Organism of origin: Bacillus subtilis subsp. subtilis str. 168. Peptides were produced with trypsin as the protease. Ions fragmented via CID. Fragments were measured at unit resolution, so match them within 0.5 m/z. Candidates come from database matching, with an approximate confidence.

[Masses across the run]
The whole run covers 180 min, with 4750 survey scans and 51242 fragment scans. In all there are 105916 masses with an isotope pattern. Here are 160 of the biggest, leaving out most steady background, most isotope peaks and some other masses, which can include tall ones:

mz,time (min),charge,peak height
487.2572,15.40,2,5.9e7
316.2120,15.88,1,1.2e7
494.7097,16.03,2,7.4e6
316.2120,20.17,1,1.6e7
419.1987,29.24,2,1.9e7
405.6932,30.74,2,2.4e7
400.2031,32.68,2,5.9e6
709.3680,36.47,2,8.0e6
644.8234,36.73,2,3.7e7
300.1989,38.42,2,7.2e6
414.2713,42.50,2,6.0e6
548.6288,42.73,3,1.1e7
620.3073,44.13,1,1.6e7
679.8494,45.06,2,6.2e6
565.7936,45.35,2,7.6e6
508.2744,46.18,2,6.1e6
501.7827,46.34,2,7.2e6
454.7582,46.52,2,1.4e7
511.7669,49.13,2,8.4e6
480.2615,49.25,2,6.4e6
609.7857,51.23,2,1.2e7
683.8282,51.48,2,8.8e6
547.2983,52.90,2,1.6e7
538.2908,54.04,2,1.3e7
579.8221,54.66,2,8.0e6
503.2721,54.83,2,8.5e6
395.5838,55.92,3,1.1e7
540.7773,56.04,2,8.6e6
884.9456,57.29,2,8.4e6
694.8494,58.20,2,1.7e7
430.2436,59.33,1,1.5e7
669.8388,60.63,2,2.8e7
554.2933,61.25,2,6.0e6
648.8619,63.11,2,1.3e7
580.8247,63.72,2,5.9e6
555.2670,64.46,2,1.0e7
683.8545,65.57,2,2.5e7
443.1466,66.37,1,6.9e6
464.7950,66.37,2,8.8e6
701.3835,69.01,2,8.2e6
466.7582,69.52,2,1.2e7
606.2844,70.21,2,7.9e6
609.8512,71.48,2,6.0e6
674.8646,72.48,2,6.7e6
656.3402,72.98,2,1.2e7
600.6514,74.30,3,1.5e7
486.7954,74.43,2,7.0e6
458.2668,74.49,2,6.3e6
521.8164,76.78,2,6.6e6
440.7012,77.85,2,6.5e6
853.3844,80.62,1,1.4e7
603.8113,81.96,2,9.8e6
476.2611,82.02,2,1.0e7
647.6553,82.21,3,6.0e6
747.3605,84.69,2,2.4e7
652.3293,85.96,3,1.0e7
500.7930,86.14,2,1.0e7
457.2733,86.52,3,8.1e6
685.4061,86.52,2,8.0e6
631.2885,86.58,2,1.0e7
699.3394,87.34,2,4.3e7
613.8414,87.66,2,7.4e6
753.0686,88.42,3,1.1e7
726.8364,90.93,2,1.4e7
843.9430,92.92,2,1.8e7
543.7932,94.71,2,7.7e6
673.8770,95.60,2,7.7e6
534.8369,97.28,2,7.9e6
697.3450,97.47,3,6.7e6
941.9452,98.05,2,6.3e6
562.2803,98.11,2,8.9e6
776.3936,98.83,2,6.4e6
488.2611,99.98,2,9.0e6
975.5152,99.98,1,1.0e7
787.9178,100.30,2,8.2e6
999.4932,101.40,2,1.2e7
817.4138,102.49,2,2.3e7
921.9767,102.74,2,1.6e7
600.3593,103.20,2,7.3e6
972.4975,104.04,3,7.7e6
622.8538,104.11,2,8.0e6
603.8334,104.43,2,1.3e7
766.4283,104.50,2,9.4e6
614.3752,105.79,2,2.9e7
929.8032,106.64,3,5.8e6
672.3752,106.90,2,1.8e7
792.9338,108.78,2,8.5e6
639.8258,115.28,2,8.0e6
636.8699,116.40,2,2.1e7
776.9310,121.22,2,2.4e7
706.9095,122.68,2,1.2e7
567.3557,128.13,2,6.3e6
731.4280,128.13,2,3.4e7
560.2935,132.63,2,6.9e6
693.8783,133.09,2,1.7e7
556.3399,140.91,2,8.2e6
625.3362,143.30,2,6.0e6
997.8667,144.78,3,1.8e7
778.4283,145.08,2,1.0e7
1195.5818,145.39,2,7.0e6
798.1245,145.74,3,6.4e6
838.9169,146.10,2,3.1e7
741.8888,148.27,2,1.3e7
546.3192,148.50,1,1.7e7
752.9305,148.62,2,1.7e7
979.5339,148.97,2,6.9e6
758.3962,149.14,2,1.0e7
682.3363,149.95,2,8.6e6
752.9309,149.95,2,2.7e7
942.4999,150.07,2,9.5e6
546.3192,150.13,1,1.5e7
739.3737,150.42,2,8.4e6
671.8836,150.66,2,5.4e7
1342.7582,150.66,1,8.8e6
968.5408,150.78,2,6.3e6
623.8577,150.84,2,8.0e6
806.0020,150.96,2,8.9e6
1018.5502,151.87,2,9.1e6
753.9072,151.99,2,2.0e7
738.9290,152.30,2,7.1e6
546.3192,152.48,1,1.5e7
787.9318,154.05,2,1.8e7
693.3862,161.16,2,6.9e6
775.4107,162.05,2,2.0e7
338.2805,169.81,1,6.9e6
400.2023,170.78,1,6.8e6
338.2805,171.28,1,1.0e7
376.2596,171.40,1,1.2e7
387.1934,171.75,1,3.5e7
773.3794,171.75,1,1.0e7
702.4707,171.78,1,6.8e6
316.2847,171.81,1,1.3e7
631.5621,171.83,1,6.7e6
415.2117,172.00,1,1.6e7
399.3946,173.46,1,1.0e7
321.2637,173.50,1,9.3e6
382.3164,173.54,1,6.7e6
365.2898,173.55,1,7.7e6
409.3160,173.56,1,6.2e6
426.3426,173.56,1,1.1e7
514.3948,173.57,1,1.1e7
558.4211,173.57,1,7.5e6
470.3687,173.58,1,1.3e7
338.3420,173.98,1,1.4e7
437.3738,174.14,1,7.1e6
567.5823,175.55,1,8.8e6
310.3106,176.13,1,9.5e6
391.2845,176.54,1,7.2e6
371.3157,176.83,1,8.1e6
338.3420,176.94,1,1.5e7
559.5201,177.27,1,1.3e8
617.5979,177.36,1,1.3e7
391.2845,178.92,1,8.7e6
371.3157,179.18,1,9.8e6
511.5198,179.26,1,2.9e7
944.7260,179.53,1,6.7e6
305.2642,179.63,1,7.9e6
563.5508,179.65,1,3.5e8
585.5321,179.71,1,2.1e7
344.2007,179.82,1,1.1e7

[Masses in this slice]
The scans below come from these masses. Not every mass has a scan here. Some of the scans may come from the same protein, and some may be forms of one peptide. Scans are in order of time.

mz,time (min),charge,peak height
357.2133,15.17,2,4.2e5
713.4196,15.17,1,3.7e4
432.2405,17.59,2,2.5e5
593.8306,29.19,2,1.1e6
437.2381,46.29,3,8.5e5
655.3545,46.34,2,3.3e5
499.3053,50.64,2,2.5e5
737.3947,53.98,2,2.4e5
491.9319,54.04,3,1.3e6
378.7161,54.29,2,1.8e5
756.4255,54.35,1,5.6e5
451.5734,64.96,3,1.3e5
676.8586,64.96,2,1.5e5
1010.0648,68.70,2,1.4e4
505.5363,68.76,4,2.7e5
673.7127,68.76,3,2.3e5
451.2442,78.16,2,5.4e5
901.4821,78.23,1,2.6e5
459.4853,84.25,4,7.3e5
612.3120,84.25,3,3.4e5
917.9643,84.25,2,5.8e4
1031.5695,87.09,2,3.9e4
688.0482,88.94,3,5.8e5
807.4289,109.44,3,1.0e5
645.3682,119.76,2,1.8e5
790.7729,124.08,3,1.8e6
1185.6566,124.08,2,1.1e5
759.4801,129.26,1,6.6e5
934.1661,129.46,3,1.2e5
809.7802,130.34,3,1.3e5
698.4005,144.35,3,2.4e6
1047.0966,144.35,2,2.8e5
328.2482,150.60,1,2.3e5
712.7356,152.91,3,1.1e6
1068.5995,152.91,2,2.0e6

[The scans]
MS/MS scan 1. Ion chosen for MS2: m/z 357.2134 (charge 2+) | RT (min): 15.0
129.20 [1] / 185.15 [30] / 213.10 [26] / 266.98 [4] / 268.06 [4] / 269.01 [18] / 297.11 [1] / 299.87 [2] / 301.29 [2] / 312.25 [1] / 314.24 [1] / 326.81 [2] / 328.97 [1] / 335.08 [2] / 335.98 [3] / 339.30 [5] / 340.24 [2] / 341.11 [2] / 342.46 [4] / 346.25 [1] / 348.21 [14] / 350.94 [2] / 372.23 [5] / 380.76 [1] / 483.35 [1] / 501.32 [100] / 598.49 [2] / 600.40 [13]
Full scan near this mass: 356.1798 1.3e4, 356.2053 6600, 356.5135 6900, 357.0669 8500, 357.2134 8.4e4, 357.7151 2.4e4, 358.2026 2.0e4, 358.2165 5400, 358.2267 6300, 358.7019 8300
Annotated peaks:
y3 +GPK	301.29
y4 +A	372.23
y5 +E	501.32
y6 +V	600.40
b2 +LV	213.10
b3 +E	342.46
a2	185.15
precursor-18(2+)	348.21
Likeliest peptide: LVEAGPK 99%
From: NADH dehydrogenase-like protein YjlD (yjlD, P80861)

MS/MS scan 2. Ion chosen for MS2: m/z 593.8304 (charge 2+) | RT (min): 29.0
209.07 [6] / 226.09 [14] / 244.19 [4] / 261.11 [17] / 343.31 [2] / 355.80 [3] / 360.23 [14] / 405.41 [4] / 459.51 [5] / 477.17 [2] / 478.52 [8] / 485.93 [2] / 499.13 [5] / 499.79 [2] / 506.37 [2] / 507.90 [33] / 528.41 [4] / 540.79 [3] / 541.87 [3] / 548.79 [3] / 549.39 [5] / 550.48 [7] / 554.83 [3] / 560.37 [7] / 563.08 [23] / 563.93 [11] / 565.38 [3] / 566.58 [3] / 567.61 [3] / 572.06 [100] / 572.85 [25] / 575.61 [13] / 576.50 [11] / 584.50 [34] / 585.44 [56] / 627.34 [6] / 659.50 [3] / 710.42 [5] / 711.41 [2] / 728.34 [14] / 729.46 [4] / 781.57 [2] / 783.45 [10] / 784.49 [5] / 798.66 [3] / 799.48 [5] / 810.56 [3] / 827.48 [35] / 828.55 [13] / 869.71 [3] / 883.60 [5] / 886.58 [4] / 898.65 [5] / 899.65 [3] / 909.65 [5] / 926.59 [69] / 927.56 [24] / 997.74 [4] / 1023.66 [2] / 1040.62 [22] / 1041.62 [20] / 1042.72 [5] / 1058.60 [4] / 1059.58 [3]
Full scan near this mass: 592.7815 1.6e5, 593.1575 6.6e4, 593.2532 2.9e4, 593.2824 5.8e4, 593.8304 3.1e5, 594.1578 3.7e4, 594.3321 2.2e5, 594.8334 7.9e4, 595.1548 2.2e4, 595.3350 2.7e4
Annotated peaks:
y2 +NK	261.11
y3 +V	360.23
y5 +TV	560.37
y6 +V	659.50
y8 +AR	886.58
y9(2+) +Q	507.90
b4	528.41
b5 +V	627.34
b6 +T	728.34
b7 +V	827.48
b8 +V	926.59
b9 +N	1040.62
y2-17	244.19
y3-17	343.31
b6-18	710.42
a7	799.48
precursor-18(2+)	584.50
b6 M+1	729.46
b7 M+1	828.55
b8 M+1	927.56
Likeliest peptide: (carb)-EQARVTVVNK 90%
From: NADH dehydrogenase-like protein YjlD (yjlD, P80861)

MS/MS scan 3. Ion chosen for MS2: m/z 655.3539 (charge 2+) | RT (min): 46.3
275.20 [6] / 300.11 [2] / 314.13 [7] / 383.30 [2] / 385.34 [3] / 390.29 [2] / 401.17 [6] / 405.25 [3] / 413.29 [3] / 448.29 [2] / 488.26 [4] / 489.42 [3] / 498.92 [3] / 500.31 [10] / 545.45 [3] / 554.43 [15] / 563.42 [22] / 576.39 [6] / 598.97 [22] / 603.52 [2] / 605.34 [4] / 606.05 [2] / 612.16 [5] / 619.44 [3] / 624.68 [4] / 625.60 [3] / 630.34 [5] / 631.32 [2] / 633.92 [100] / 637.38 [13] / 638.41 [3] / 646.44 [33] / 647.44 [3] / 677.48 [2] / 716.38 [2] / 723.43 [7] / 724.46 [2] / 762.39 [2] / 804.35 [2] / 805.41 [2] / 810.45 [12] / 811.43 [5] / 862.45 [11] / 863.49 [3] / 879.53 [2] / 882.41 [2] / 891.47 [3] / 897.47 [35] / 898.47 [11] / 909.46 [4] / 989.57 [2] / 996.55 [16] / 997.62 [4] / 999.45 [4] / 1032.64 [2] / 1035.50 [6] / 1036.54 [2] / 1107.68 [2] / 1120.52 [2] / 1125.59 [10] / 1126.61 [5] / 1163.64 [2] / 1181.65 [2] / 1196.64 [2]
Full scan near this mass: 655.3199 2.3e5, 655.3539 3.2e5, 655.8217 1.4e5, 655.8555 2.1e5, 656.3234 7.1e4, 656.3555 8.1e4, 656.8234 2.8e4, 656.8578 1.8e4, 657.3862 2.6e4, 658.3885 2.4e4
Annotated peaks:
y2 +KK	275.20
y3 +D	390.29
y5 +SV	576.39
y6 +F	723.43
y7 +S	810.45
y8 +S	897.47
y9 +V	996.55
y9(2+)	498.92
y10 +E	1125.59
y10(2+)	563.42
y11 +A	1196.64
y11(2+)	598.97
b3 +IAE	314.13
b4 +V	413.29
b5 +S	500.31
b10	1035.50
b11 +K	1163.64
y10-18(2+)	554.43
b7-18	716.38
a4	385.34
precursor-18(2+)	646.44
y6 M+1	724.46
y7 M+1	811.43
y8 M+1	898.47
y9 M+1	997.62
b10 M+1	1036.54
y10 M+1	1126.61
Likeliest peptide: IAEVSSFSVDKK 99%
From: NADH dehydrogenase-like protein YjlD (yjlD, P80861)

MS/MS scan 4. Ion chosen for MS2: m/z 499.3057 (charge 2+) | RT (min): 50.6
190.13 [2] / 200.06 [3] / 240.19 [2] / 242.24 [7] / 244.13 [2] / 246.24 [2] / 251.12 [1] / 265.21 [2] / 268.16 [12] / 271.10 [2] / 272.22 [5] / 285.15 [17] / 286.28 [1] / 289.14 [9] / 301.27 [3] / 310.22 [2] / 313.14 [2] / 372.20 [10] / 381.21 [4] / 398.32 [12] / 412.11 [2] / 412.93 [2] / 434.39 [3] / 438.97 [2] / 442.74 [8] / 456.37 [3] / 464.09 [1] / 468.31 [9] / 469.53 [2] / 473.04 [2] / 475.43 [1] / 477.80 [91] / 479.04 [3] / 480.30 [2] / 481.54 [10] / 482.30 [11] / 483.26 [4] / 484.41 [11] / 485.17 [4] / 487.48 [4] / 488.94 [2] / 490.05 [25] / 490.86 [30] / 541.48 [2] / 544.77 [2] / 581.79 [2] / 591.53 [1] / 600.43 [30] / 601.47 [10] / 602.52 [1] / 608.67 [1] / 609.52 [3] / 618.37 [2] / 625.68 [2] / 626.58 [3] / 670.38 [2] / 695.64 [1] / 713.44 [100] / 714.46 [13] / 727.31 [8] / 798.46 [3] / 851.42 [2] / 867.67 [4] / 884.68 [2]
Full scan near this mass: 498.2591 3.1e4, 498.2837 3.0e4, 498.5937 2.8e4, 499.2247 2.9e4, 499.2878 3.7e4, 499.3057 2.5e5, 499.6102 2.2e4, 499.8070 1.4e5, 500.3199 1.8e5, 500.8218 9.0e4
Compared with scan 1, this peptide measures about 284.18 Da heavier. The peaks in common include scan 1's y3, y4 and y6.
Annotated peaks:
y3 +GPK	301.27
y4 +A	372.20
y6 +VE	600.43
y7 +L	713.44
y8(2+) +K(carb)	442.74
b2 +LK(carb)	285.15
b3 +L	398.32
b2-17	268.16
b3-17	381.21
b4-17	480.30
b5-17	609.52
y6 M+1	601.47
y7 M+1	714.46
Likeliest peptide: LK(carb)LVEAGPK 90%
From: NADH dehydrogenase-like protein YjlD (yjlD, P80861)

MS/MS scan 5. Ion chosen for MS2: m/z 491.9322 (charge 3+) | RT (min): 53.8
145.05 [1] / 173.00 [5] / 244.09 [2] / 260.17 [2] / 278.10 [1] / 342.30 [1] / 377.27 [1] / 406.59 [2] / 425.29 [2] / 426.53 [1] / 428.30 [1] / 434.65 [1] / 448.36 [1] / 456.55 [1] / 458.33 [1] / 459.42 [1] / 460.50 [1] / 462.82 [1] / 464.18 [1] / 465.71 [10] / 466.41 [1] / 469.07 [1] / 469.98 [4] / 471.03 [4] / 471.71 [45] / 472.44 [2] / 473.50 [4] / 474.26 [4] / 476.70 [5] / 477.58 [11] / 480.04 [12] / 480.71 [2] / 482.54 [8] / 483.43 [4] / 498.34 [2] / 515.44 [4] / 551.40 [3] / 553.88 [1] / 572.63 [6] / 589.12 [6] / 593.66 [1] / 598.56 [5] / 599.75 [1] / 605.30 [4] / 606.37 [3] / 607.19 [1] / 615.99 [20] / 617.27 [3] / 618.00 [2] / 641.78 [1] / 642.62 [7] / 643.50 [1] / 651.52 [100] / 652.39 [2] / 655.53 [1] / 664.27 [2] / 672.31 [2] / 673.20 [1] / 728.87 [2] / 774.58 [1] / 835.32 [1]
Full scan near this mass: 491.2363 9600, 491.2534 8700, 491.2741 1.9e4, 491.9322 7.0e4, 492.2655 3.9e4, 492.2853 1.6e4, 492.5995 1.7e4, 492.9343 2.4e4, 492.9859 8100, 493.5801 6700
Annotated peaks:
y7(2+)	465.71
y8(2+) +V	515.44
y9(2+) +N	572.63
y10(2+) +S	615.99
y11(2+) +A	651.52
b1 +(carb)-E	173.00
b11(2+)	664.27
b8-18(2+)	480.04
Likeliest peptide: (carb)-EASNVRYLTHIK 85% or another sequence or form 15%
From: NADH dehydrogenase-like protein YjlD (yjlD, P80861)

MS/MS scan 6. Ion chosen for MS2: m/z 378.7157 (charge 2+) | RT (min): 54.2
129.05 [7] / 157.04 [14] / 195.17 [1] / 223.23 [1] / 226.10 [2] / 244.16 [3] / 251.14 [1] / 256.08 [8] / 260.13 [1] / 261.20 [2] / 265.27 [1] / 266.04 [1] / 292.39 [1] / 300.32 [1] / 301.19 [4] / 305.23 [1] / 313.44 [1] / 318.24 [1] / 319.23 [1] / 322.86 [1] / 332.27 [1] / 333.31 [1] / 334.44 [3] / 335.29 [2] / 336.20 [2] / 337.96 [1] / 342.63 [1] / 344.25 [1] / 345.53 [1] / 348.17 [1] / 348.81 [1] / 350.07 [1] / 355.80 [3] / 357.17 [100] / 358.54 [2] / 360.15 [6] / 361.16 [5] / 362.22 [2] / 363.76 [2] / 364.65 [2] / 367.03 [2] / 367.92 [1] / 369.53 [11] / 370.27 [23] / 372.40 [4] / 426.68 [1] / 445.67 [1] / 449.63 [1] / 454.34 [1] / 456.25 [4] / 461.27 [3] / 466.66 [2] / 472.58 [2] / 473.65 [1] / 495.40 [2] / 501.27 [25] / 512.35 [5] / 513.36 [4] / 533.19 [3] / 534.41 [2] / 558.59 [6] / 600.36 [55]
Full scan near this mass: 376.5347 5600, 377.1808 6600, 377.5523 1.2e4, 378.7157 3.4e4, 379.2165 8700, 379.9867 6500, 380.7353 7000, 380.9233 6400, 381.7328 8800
Relative to scan 1, this peptide measures about 43.00 Da heavier. Recurring here: that scan's y3, y5 and y6. Moved by the same mass: that scan's b2 to 256.08.
Annotated peaks:
y2 +PK	244.16
y3 +G	301.19
y5 +EA	501.27
y6 +V	600.36
b1 +(carb)-L	157.04
b2 +V	256.08
b4 +EA	456.25
a3	357.17
precursor-18(2+)	369.53
Likeliest peptide: (carb)-LVEAGPK 90%
From: NADH dehydrogenase-like protein YjlD (yjlD, P80861)

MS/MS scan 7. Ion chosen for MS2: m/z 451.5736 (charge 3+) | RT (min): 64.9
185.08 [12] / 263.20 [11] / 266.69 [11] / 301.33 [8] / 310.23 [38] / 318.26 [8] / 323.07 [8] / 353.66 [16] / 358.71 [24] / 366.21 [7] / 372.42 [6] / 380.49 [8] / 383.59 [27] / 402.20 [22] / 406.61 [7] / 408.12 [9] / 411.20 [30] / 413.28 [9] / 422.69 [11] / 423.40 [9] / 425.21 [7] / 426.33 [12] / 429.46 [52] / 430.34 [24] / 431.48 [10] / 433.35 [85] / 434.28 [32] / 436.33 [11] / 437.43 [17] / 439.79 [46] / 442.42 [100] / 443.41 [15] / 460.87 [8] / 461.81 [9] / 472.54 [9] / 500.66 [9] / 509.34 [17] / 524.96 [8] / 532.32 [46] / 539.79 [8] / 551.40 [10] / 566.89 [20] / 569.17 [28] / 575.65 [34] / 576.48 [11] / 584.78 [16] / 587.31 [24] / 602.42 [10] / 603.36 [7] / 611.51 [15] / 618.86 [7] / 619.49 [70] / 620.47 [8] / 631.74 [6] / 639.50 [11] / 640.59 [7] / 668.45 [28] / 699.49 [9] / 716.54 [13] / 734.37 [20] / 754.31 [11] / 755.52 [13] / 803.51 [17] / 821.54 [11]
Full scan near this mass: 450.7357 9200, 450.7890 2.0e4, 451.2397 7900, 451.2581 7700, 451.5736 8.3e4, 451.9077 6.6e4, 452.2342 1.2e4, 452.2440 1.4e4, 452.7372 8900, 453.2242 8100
Against scan 3, this peptide measures about 43.01 Da heavier. The peaks in common include that scan's b4. Moved by the same mass, divided by the ion's charge: scan 3's y2 to 318.26, y3 to 433.35, y5 to 619.49, y10(2+) to 584.78.
Annotated peaks:
y2 +K(carb)K	318.26
y3 +D	433.35
y4 +V	532.32
y4(2+)	266.69
y5 +S	619.49
y5(2+)	310.23
y10(2+)	584.78
b2 +IA	185.08
b4 +EV	413.28
b6 +SS	587.31
b7 +F	734.37
b8(2+) +S	411.20
b9(2+) +V	460.87
y3 M+1	434.28
Likeliest peptide: IAEVSSFSVDK(carb)K 90%
From: NADH dehydrogenase-like protein YjlD (yjlD, P80861)

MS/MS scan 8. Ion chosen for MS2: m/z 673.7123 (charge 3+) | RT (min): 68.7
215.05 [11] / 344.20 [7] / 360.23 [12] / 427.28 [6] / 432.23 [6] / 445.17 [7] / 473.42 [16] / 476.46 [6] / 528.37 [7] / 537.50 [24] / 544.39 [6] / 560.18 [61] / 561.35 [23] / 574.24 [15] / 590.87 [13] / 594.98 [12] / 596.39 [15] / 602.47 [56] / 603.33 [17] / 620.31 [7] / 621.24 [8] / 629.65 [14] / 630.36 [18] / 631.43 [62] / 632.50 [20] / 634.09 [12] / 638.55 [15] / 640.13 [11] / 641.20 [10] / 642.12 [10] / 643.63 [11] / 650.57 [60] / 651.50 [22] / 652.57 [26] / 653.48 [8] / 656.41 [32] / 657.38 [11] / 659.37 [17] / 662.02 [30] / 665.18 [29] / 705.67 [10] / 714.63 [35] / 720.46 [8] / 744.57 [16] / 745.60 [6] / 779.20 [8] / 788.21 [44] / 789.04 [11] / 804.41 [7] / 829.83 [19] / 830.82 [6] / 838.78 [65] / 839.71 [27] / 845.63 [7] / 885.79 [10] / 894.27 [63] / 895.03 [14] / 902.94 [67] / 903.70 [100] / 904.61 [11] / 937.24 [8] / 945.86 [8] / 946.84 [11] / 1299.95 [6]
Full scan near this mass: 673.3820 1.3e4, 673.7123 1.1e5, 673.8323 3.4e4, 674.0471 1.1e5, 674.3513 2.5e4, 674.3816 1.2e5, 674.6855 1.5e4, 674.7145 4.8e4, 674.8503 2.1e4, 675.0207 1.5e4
Annotated peaks:
y3 +GRK	360.23
y4 +L	473.42
y6 +AS	631.43
y7 +L	744.57
y8 +T	845.63
y13	1299.95
y13(2+)	650.57
y14(2+) +K	714.63
y15(2+) +F	788.21
y16(2+) +T	838.78
y17(2+) +E	902.94
y18(3+) +L	640.13
b3 +TLE	344.20
b4 +T	445.17
b6 +FK	720.46
b12(2+)	638.55
b18(2+)	937.24
y14-18(2+)	705.67
y15-18(2+)	779.20
y17-18(2+)	894.27
b4-18	427.28
b12-18(2+)	629.65
y6 M+1	632.50
y7 M+1	745.60
Likeliest peptide: TLETFKPVNSGTLASLGRK 99%
From: NADH dehydrogenase-like protein YjlD (yjlD, P80861)

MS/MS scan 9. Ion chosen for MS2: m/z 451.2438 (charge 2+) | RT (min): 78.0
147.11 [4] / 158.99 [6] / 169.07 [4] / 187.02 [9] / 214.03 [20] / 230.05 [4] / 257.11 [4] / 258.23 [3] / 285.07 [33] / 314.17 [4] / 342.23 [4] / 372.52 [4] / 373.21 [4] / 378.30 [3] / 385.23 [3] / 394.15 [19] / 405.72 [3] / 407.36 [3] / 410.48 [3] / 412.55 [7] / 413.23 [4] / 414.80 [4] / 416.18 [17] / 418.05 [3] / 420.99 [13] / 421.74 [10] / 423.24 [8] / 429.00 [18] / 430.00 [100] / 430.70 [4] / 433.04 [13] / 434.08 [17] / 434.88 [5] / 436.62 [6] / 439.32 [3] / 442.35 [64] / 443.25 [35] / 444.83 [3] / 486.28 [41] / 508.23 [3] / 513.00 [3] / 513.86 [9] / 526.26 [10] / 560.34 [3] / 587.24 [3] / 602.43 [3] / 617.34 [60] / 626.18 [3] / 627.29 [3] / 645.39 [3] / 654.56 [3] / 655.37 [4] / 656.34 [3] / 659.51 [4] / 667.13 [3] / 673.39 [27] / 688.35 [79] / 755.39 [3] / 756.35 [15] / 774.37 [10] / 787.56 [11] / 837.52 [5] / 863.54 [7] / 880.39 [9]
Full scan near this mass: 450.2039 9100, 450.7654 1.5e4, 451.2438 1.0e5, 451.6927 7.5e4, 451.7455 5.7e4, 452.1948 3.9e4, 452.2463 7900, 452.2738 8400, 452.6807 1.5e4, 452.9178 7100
Annotated peaks:
y1 +K	147.11
y4 +PLE	486.28
y5 +M	617.34
y6 +A	688.35
y7 +V	787.56
y7(2+)	394.15
b2 +(carb)-AV	214.03
b3 +A	285.07
b4 +M	416.18
b7 +PLE	755.39
a3	257.11
precursor-18(2+)	442.35
Likeliest peptide: (carb)-AVAMPLEK 85% or another sequence or form 15%
From: NADH dehydrogenase-like protein YjlD (yjlD, P80861)

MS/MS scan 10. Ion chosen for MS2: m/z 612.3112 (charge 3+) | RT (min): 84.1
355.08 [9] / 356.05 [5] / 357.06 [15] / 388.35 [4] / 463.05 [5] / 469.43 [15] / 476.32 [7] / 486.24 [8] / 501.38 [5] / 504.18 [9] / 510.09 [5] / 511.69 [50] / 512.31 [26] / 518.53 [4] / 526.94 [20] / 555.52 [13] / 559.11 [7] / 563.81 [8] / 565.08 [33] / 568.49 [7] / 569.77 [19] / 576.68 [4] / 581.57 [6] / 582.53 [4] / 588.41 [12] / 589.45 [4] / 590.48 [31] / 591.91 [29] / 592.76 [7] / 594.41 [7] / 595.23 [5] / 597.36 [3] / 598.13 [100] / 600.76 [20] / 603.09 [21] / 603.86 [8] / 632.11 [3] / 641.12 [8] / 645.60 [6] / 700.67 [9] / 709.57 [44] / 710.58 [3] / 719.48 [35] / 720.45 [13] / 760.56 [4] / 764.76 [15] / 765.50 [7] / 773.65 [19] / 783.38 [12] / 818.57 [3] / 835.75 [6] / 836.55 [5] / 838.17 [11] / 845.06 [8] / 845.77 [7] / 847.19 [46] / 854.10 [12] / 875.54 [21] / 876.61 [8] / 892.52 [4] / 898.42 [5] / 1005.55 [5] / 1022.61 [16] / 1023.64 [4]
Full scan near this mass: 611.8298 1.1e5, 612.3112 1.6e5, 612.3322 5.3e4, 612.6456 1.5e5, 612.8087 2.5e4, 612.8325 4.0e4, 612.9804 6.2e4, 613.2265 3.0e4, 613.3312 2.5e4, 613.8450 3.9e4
Annotated peaks:
y7(2+)	469.43
y8(2+) +D	526.94
y10(2+) +VE	641.12
y11(2+) +H	709.57
y12(2+) +Q	773.65
y13(2+) +F	847.19
y13(3+)	565.08
b6	783.38
b7 +D	898.42
b13(2+)	845.06
b13(3+)	563.81
y13-18(2+)	838.17
Likeliest peptide: (carb)-VFQHVEDRVREYSK 90%
From: NADH dehydrogenase-like protein YjlD (yjlD, P80861)

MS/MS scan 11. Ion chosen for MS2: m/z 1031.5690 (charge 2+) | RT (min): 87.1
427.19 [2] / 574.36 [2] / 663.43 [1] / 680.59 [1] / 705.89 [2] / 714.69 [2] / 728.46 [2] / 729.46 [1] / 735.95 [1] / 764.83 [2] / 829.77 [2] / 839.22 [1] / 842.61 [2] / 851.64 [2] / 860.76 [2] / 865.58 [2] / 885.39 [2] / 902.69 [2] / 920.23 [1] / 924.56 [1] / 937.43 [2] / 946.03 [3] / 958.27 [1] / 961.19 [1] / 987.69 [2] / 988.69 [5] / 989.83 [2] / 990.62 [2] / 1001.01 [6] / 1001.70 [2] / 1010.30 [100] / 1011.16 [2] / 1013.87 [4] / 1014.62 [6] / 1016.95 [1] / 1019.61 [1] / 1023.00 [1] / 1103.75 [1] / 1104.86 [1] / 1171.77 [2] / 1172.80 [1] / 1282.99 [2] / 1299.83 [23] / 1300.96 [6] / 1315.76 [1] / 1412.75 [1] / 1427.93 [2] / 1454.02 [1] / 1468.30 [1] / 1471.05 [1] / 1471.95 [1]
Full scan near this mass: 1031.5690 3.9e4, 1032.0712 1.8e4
Annotated peaks:
y9	902.69
y13	1299.83
b7	860.76
b7-18	842.61
Likeliest peptide: TLETFK(carb)PVNSGTLASLGRK 70% or (carb)-TLETFKPVNSGTLASLGRK 15% or another sequence or form 15%
From: NADH dehydrogenase-like protein YjlD (yjlD, P80861)

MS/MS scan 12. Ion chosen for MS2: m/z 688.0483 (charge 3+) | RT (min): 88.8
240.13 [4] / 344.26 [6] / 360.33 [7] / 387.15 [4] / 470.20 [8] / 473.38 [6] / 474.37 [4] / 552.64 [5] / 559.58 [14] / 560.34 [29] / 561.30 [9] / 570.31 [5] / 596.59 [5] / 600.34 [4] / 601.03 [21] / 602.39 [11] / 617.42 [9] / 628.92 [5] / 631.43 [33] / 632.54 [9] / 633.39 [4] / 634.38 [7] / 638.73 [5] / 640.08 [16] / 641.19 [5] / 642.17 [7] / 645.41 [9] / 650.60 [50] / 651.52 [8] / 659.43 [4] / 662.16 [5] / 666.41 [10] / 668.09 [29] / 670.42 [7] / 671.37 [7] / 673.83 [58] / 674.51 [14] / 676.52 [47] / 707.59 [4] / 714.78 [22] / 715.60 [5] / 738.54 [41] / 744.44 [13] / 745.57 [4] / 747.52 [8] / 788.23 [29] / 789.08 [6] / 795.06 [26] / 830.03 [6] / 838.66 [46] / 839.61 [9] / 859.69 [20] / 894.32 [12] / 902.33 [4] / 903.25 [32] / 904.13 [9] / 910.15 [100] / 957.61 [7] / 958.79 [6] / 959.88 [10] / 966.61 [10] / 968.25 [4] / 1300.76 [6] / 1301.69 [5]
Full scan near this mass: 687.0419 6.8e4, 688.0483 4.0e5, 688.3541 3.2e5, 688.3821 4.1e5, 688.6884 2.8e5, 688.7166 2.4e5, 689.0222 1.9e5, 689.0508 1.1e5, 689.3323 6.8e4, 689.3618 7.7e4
Relative to scan 8, this peptide measures about 43.01 Da heavier. Shared peaks include scan 8's y4, y6, y7, y13(2+), y14(2+), y15(2+), y16(2+) and y17(2+). Moved by the same mass: scan 8's b3 to 387.15.
Annotated peaks:
y3 +GRK	360.33
y4 +L	473.38
y5 +S	560.34
y6 +A	631.43
y7 +L	744.44
y11(2+)	552.64
y13(2+) +PV	650.60
y14(2+) +K	714.78
y15(2+) +F	788.23
y16(2+) +T	838.66
y16(3+)	559.58
y17(2+) +E	903.25
y18(2+) +L	959.88
b3 +(carb)-TLE	387.15
b2-18	240.13
b4-18	470.20
b5-18	617.42
b11-18(2+)	600.34
b12-18	1300.76
y5 M+1	561.30
y6 M+1	632.54
y7 M+1	745.57
Likeliest peptide: (carb)-TLETFKPVNSGTLASLGRK 80% or another sequence or form 20%
From: NADH dehydrogenase-like protein YjlD (yjlD, P80861), if the peptide is right

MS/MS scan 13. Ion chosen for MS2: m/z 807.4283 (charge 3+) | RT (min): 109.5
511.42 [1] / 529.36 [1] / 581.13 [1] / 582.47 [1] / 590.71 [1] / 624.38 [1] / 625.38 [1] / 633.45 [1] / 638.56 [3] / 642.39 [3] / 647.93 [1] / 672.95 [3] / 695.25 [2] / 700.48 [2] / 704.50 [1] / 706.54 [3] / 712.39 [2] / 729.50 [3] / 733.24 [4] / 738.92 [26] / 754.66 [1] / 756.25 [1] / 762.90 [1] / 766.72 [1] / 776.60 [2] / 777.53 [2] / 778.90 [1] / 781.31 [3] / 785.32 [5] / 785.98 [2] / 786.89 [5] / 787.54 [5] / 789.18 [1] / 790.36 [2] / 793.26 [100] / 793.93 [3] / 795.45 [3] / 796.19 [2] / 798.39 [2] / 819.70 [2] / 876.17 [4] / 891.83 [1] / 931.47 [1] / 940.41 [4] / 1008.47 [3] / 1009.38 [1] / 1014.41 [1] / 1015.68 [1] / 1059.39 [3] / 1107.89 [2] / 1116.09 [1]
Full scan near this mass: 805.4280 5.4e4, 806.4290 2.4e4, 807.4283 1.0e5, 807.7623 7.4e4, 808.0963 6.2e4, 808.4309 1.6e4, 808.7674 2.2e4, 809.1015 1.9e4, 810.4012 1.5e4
Annotated peaks:
y16(2+)	876.17
y18(2+) +HQ	1008.47
y19(2+) +T	1059.39
y20(2+) +P	1107.89
y20(3+)	738.92
Likeliest peptide: (carb)-YPTHQIITELHRLAAGNVSEK 35% or another sequence or form 65%
From: NADH dehydrogenase-like protein YjlD (yjlD, P80861), if the peptide is right

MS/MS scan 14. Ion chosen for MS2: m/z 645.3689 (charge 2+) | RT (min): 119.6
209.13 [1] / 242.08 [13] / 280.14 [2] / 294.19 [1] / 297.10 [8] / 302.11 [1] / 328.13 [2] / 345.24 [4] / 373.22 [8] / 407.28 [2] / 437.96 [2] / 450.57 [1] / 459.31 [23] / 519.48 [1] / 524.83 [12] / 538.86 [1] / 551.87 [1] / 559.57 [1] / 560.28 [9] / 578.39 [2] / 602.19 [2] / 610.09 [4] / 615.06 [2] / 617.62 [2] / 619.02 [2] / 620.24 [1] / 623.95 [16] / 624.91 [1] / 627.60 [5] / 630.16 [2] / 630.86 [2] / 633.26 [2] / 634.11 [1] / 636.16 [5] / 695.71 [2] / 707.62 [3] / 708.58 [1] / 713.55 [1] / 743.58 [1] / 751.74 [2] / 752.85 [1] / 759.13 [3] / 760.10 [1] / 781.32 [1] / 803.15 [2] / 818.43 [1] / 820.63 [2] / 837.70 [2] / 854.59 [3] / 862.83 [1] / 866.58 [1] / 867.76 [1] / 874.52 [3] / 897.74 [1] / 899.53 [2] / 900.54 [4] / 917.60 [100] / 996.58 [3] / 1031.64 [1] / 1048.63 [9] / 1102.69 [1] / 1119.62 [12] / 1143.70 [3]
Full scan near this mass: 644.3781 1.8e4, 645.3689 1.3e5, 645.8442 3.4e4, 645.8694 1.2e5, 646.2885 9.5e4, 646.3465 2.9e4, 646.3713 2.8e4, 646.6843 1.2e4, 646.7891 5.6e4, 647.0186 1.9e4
Annotated peaks:
y5	707.62
y7 +PL	917.60
y7(2+)	459.31
y8 +M	1048.63
y8(2+)	524.83
y9 +A	1119.62
y10(2+) +V	610.09
b3 +AVA	242.08
b4 +M	373.22
b9	996.58
b10 +F	1143.70
y7-17	900.54
a4	345.24
y9(2+) or y4-18	560.28
y5 M+1	708.58
Likeliest peptide: AVAMPLEK(carb)LFK 90%
From: NADH dehydrogenase-like protein YjlD (yjlD, P80861)

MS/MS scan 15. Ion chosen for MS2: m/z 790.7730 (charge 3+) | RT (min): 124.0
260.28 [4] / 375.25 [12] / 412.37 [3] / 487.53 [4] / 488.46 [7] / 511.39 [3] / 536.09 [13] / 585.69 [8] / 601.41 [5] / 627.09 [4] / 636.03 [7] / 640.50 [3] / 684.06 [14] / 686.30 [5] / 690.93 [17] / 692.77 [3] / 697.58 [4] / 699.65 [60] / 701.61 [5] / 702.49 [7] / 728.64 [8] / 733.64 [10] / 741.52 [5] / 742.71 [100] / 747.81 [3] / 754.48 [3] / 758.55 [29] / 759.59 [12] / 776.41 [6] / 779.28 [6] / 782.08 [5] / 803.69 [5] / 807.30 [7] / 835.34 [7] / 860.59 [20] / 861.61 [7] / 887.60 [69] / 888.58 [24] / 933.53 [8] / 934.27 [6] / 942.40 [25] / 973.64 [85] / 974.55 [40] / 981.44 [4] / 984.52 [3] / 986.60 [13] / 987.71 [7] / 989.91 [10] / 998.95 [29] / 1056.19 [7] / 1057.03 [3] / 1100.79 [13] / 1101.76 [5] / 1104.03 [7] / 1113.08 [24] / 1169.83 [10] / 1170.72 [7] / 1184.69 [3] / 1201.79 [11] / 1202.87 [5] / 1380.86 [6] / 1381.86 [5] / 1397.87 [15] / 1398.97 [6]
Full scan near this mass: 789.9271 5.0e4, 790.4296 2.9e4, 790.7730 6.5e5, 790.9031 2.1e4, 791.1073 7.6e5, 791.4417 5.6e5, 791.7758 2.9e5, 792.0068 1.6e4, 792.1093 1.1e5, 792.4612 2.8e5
Annotated peaks:
y2 +LK	260.28
y3 +D	375.25
y4 +I	488.46
y6 +NV	701.61
y7 +G	758.55
y8 +E	887.60
y9 +V	986.60
y10 +N	1100.79
y11 +T	1201.79
y11(2+)	601.41
y13 +PV	1397.87
y13(2+)	699.65
b6	702.49
b7 +T	803.69
b8 +G	860.59
b9 +L	973.64
b9(2+)	487.53
b10(2+) +P	536.09
b11 +V	1169.83
b11(2+)	585.69
b12(2+) +T	636.03
b14(2+) +NV	742.71
b18(2+)	942.40
b19(2+) +I	998.95
b20(2+) +D	1056.19
b21(2+) +L	1113.08
y7-17	741.52
y11-17	1184.69
y13-17	1380.86
b12-18(2+)	627.09
b13-18(2+)	684.06
b14-18(2+)	733.64
b19-18(2+)	989.91
y7 M+1	759.59
b8 M+1	861.61
y8 M+1	888.58
b9 M+1	974.55
y9 M+1	987.71
y10 M+1	1101.76
b11 M+1	1170.72
y11 M+1	1202.87
y13-17 M+1	1381.86
y13 M+1	1398.97
Likeliest peptide: RGVEFLTGLPVTNVEGNVIDLK 99%
From: NADH dehydrogenase-like protein YjlD (yjlD, P80861)

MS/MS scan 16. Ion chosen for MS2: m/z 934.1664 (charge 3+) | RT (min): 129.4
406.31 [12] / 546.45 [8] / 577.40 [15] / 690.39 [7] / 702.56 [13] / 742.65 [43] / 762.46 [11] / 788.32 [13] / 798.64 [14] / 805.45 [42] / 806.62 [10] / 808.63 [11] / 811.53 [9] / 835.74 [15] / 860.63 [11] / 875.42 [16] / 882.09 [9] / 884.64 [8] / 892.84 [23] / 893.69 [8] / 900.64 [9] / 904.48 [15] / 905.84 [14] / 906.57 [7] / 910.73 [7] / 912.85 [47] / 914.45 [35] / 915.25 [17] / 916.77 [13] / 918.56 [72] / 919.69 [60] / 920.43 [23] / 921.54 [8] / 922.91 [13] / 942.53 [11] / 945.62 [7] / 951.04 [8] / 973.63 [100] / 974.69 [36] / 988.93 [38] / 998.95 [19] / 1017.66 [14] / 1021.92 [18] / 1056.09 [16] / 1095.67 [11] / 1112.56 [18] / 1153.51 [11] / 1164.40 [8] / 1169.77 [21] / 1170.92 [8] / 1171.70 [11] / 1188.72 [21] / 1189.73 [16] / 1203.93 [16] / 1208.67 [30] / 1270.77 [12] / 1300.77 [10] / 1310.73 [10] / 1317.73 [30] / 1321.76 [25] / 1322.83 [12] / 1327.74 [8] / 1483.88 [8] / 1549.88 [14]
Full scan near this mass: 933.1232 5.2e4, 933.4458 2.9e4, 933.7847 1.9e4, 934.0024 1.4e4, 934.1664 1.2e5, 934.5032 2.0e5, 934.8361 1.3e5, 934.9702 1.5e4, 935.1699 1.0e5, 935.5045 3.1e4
Relative to scan 15, the neutral mass is about 430.18 Da heavier. Recurring here: scan 15's b6, b8, b9, b11, b14(2+), b19(2+) and b20(2+). Moved by the same mass, divided by the ion's charge: scan 15's b21(2+) to 1327.74 (b25(2+) here), y2 to 690.39 (y6 here), y3 to 805.45 (y7 here), y4 to 918.56 (y8 here), y7 to 1188.72 (y11 here).
Annotated peaks:
y4	406.31
y5 +K(carb)	577.40
y6 +L	690.39
y7 +D	805.45
y8 +I	918.56
y9 +V	1017.66
y11 +GN	1188.72
y12 +E	1317.73
y17(2+)	914.45
b6	702.56
b8 +TG	860.63
b9 +L	973.63
b11 +PV	1169.77
b12 +T	1270.77
b14 +NV	1483.88
b14(2+)	742.65
b16(2+) +EG	835.74
b17(2+) +N	892.84
b19(2+) +VI	998.95
b20(2+) +D	1056.09
b21(2+) +L	1112.56
b25(2+)	1327.74
y8-18	900.64
a9	945.62
y7 M+1	806.62
b9 M+1	974.69
b11 M+1	1170.92
y11 M+1	1189.73
Likeliest peptide: RGVEFLTGLPVTNVEGNVIDLK(carb)DGSK 90%
From: NADH dehydrogenase-like protein YjlD (yjlD, P80861)

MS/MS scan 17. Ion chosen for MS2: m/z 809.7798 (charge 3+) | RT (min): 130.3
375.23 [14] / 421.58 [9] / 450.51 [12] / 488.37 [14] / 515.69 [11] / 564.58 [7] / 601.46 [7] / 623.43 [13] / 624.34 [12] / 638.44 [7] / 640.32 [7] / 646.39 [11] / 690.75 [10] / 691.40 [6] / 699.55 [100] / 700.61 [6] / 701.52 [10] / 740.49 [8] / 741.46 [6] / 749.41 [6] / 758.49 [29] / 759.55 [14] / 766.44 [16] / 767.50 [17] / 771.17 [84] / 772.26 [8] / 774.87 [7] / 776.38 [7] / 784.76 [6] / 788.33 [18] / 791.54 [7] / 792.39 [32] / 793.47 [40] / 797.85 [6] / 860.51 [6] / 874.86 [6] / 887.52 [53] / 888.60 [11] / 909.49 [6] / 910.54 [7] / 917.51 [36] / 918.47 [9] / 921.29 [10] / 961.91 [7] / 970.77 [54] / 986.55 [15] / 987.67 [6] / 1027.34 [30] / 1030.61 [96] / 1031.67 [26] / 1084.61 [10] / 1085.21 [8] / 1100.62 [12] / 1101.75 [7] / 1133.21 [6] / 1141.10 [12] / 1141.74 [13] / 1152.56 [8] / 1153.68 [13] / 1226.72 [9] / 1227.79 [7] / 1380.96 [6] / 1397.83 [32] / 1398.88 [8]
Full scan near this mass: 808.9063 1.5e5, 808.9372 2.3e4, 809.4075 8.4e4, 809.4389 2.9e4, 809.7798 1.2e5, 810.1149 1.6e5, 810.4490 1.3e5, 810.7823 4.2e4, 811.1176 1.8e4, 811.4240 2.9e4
Relative to scan 15, this peptide measures about 57.02 Da heavier. The peaks in common include scan 15's y6, y7, y8, y9, y10, y11(2+), y13 and y13(2+). Moved by the same mass, divided by the ion's charge: that scan's b7 to 860.51, b8 to 917.51, b9 to 1030.61, b9(2+) to 515.69, b10(2+) to 564.58.
Annotated peaks:
y3 +DLK	375.23
y4 +I	488.37
y6 +NV	701.52
y7 +G	758.49
y8 +E	887.52
y9 +V	986.55
y10 +N	1100.62
y11(2+) +T	601.46
y13 +PV	1397.83
y13(2+)	699.55
y15(2+) +GL	784.76
b5	646.39
b7 +LT	860.51
b8 +G	917.51
b9 +L	1030.61
b9(2+)	515.69
b10(2+) +P	564.58
b11 +V	1226.72
b14(2+) +TNV	771.17
b17(2+) +EGN	921.29
b18(2+) +V	970.77
b19(2+) +I	1027.34
b20(2+) +D	1084.61
b21(2+) +L	1141.10
y7-18	740.49
y8 M+1	888.60
b8 M+1	918.47
y9 M+1	987.67
b9 M+1	1031.67
y10 M+1	1101.75
b11 M+1	1227.79
y13 M+1	1398.88
Likeliest peptide: (cam)-RGVEFLTGLPVTNVEGNVIDLK 60% or another sequence or form 40%
From: NADH dehydrogenase-like protein YjlD (yjlD, P80861), if the peptide is right

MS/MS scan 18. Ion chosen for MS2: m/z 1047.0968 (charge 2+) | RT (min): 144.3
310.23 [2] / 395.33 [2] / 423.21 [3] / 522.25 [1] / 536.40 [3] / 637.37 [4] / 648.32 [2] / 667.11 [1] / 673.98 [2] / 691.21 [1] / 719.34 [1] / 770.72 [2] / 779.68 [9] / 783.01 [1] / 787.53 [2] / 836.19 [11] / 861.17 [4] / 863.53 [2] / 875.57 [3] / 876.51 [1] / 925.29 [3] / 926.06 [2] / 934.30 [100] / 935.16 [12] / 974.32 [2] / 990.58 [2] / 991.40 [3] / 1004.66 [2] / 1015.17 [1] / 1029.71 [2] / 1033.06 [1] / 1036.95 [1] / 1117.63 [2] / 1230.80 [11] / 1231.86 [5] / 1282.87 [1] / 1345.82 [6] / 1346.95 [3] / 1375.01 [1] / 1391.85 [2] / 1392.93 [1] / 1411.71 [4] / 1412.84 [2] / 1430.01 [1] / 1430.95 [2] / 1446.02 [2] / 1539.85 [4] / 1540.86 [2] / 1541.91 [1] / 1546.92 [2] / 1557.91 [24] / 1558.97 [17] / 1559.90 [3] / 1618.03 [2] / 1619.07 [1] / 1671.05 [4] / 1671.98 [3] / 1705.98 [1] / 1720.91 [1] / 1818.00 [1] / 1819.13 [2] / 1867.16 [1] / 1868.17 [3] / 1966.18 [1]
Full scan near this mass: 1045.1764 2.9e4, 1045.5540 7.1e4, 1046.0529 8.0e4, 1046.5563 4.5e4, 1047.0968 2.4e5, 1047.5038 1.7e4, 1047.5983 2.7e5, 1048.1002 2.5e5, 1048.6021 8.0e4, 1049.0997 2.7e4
Annotated peaks:
y6	648.32
y8 +RA	875.57
y9 +E	1004.66
y10 +I	1117.63
y11 +L	1230.80
y12 +D	1345.82
y14 +PD	1557.91
y14(2+)	779.68
y15 +L	1671.05
y15(2+)	836.19
y17(2+) +PV	934.30
y18(2+) +L	990.58
b5	536.40
b14	1546.92
b15 +A	1618.03
b18(2+) +SLE	974.32
y14-18	1539.85
y17-18(2+)	925.29
y8 M+1	876.51
y11 M+1	1231.86
y14 M+1	1558.97
b15 M+1	1619.07
y15 M+1	1671.98
Likeliest peptide: ILPVLPDDLIERATASLEK 99%
From: NADH dehydrogenase-like protein YjlD (yjlD, P80861)

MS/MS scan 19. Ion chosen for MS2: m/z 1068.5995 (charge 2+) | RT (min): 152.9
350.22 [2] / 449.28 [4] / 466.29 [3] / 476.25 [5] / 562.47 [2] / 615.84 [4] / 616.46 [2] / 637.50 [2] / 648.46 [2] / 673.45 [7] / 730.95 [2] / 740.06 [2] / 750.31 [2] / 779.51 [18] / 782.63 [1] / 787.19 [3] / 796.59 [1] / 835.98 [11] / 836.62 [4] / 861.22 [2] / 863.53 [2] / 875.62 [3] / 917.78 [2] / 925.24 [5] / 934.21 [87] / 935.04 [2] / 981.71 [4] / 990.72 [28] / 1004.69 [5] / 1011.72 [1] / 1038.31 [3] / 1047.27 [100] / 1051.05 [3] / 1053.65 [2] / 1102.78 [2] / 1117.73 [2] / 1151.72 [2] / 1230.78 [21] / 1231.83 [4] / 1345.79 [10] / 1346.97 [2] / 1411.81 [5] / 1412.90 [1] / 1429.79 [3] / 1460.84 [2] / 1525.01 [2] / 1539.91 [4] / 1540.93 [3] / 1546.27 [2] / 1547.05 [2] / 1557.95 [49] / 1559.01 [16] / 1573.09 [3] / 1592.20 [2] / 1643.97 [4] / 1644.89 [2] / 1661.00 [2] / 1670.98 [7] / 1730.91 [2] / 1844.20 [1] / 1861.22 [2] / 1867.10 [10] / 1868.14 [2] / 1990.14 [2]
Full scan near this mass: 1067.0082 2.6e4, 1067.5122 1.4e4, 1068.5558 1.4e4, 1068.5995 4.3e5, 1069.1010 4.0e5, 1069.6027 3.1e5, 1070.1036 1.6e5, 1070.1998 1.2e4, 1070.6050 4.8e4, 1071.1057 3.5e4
Against scan 18, the neutral mass is about 43.01 Da heavier. Shared peaks include that scan's y11, y12, y14, y14(2+), y15, y15(2+), y17(2+) and y18(2+). Moved by the same mass: scan 18's b15 to 1661.00.
Annotated peaks:
y4	476.25
y6 +TA	648.46
y8 +RA	875.62
y9 +E	1004.69
y10 +I	1117.73
y11 +L	1230.78
y11(2+)	615.84
y12 +D	1345.79
y12(2+)	673.45
y13(2+) +D	730.95
y14 +P	1557.95
y14(2+)	779.51
y15 +L	1670.98
y15(2+)	835.98
y17 +PV	1867.10
y17(2+)	934.21
y18(2+) +L	990.72
b4	466.29
b15	1661.00
b17 +SL	1861.22
b18 +E	1990.14
y14-18	1539.91
y17-18(2+)	925.24
y18-18(2+)	981.71
b5-17	562.47
b15-17	1643.97
y11 M+1	1231.83
y12 M+1	1346.97
y14 M+1	1559.01
b15-17 M+1	1644.89
y17 M+1	1868.14
Likeliest peptide: (carb)-ILPVLPDDLIERATASLEK 85% or another sequence or form 15%
From: NADH dehydrogenase-like protein YjlD (yjlD, P80861)

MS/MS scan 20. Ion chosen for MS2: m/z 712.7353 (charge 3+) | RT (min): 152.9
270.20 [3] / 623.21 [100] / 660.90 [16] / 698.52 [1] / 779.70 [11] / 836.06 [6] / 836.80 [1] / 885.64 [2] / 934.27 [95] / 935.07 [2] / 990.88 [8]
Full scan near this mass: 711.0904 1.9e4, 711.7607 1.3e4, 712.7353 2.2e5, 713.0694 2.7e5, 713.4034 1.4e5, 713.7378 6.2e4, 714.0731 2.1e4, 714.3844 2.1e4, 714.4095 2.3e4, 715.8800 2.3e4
Annotated peaks:
y14(2+)	779.70
y15(2+) +L	836.06
y16(2+) +V	885.64
y17(2+) +P	934.27
y17(3+)	623.21
y18(2+) +L	990.88
y18(3+)	660.90
b2 +(carb)-IL	270.20
Likeliest peptide: (carb)-ILPVLPDDLIERATASLEK 35% or another sequence or form 65%
From: NADH dehydrogenase-like protein YjlD (yjlD, P80861), if the peptide is right

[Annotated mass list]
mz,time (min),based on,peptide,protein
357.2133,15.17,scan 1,LVEAGPK,yjlD
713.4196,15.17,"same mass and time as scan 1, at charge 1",LVEAGPK,yjlD
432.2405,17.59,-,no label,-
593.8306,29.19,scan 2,(carb)-EQARVTVVNK,yjlD
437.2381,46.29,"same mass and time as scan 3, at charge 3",IAEVSSFSVDKK,yjlD
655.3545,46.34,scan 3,IAEVSSFSVDKK,yjlD
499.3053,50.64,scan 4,LK(carb)LVEAGPK,yjlD
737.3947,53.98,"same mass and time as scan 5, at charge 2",(carb)-EASNVRYLTHIK,yjlD
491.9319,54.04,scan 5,(carb)-EASNVRYLTHIK,yjlD
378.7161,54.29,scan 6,(carb)-LVEAGPK,yjlD
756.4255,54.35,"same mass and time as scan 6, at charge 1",(carb)-LVEAGPK,yjlD
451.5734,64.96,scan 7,IAEVSSFSVDK(carb)K,yjlD
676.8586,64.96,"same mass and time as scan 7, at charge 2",IAEVSSFSVDK(carb)K,yjlD
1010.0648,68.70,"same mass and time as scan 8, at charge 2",TLETFKPVNSGTLASLGRK,yjlD
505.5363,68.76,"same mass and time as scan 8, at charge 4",TLETFKPVNSGTLASLGRK,yjlD
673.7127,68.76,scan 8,TLETFKPVNSGTLASLGRK,yjlD
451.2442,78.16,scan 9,(carb)-AVAMPLEK,yjlD
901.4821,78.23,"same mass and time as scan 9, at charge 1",(carb)-AVAMPLEK,yjlD
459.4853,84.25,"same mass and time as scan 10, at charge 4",(carb)-VFQHVEDRVREYSK,yjlD
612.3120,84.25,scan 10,(carb)-VFQHVEDRVREYSK,yjlD
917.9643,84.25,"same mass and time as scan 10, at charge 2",(carb)-VFQHVEDRVREYSK,yjlD
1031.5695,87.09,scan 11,TLETFK(carb)PVNSGTLASLGRK (site uncertain),yjlD
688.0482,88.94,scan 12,(carb)-TLETFKPVNSGTLASLGRK (uncertain),"yjlD, if the peptide is right"
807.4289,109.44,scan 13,(carb)-YPTHQIITELHRLAAGNVSEK (only a guess),"yjlD, if the peptide is right"
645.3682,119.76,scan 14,AVAMPLEK(carb)LFK,yjlD
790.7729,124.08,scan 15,RGVEFLTGLPVTNVEGNVIDLK,yjlD
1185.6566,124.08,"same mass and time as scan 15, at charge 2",RGVEFLTGLPVTNVEGNVIDLK,yjlD
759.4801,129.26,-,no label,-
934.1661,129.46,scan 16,RGVEFLTGLPVTNVEGNVIDLK(carb)DGSK,yjlD
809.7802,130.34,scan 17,(cam)-RGVEFLTGLPVTNVEGNVIDLK (uncertain),"yjlD, if the peptide is right"
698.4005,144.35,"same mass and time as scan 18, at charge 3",ILPVLPDDLIERATASLEK,yjlD
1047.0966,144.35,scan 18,ILPVLPDDLIERATASLEK,yjlD
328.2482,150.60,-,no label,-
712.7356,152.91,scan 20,(carb)-ILPVLPDDLIERATASLEK (only a guess),"yjlD, if the peptide is right"
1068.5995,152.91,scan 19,(carb)-ILPVLPDDLIERATASLEK,yjlD

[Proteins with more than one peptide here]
- Scans 1, 2, 3, 4, 5, 6, 7, 8, 9, 10, 11, 14, 15, 16, 18 and 19: 12 peptides of NADH dehydrogenase-like protein YjlD (yjlD, P80861). These scans cover residues 28-37, 59-69, 77-88, 135-148, 193-246, 333-351 and 374-385 of its 392 residues. Scans 12, 13, 17 and 20 may belong here too.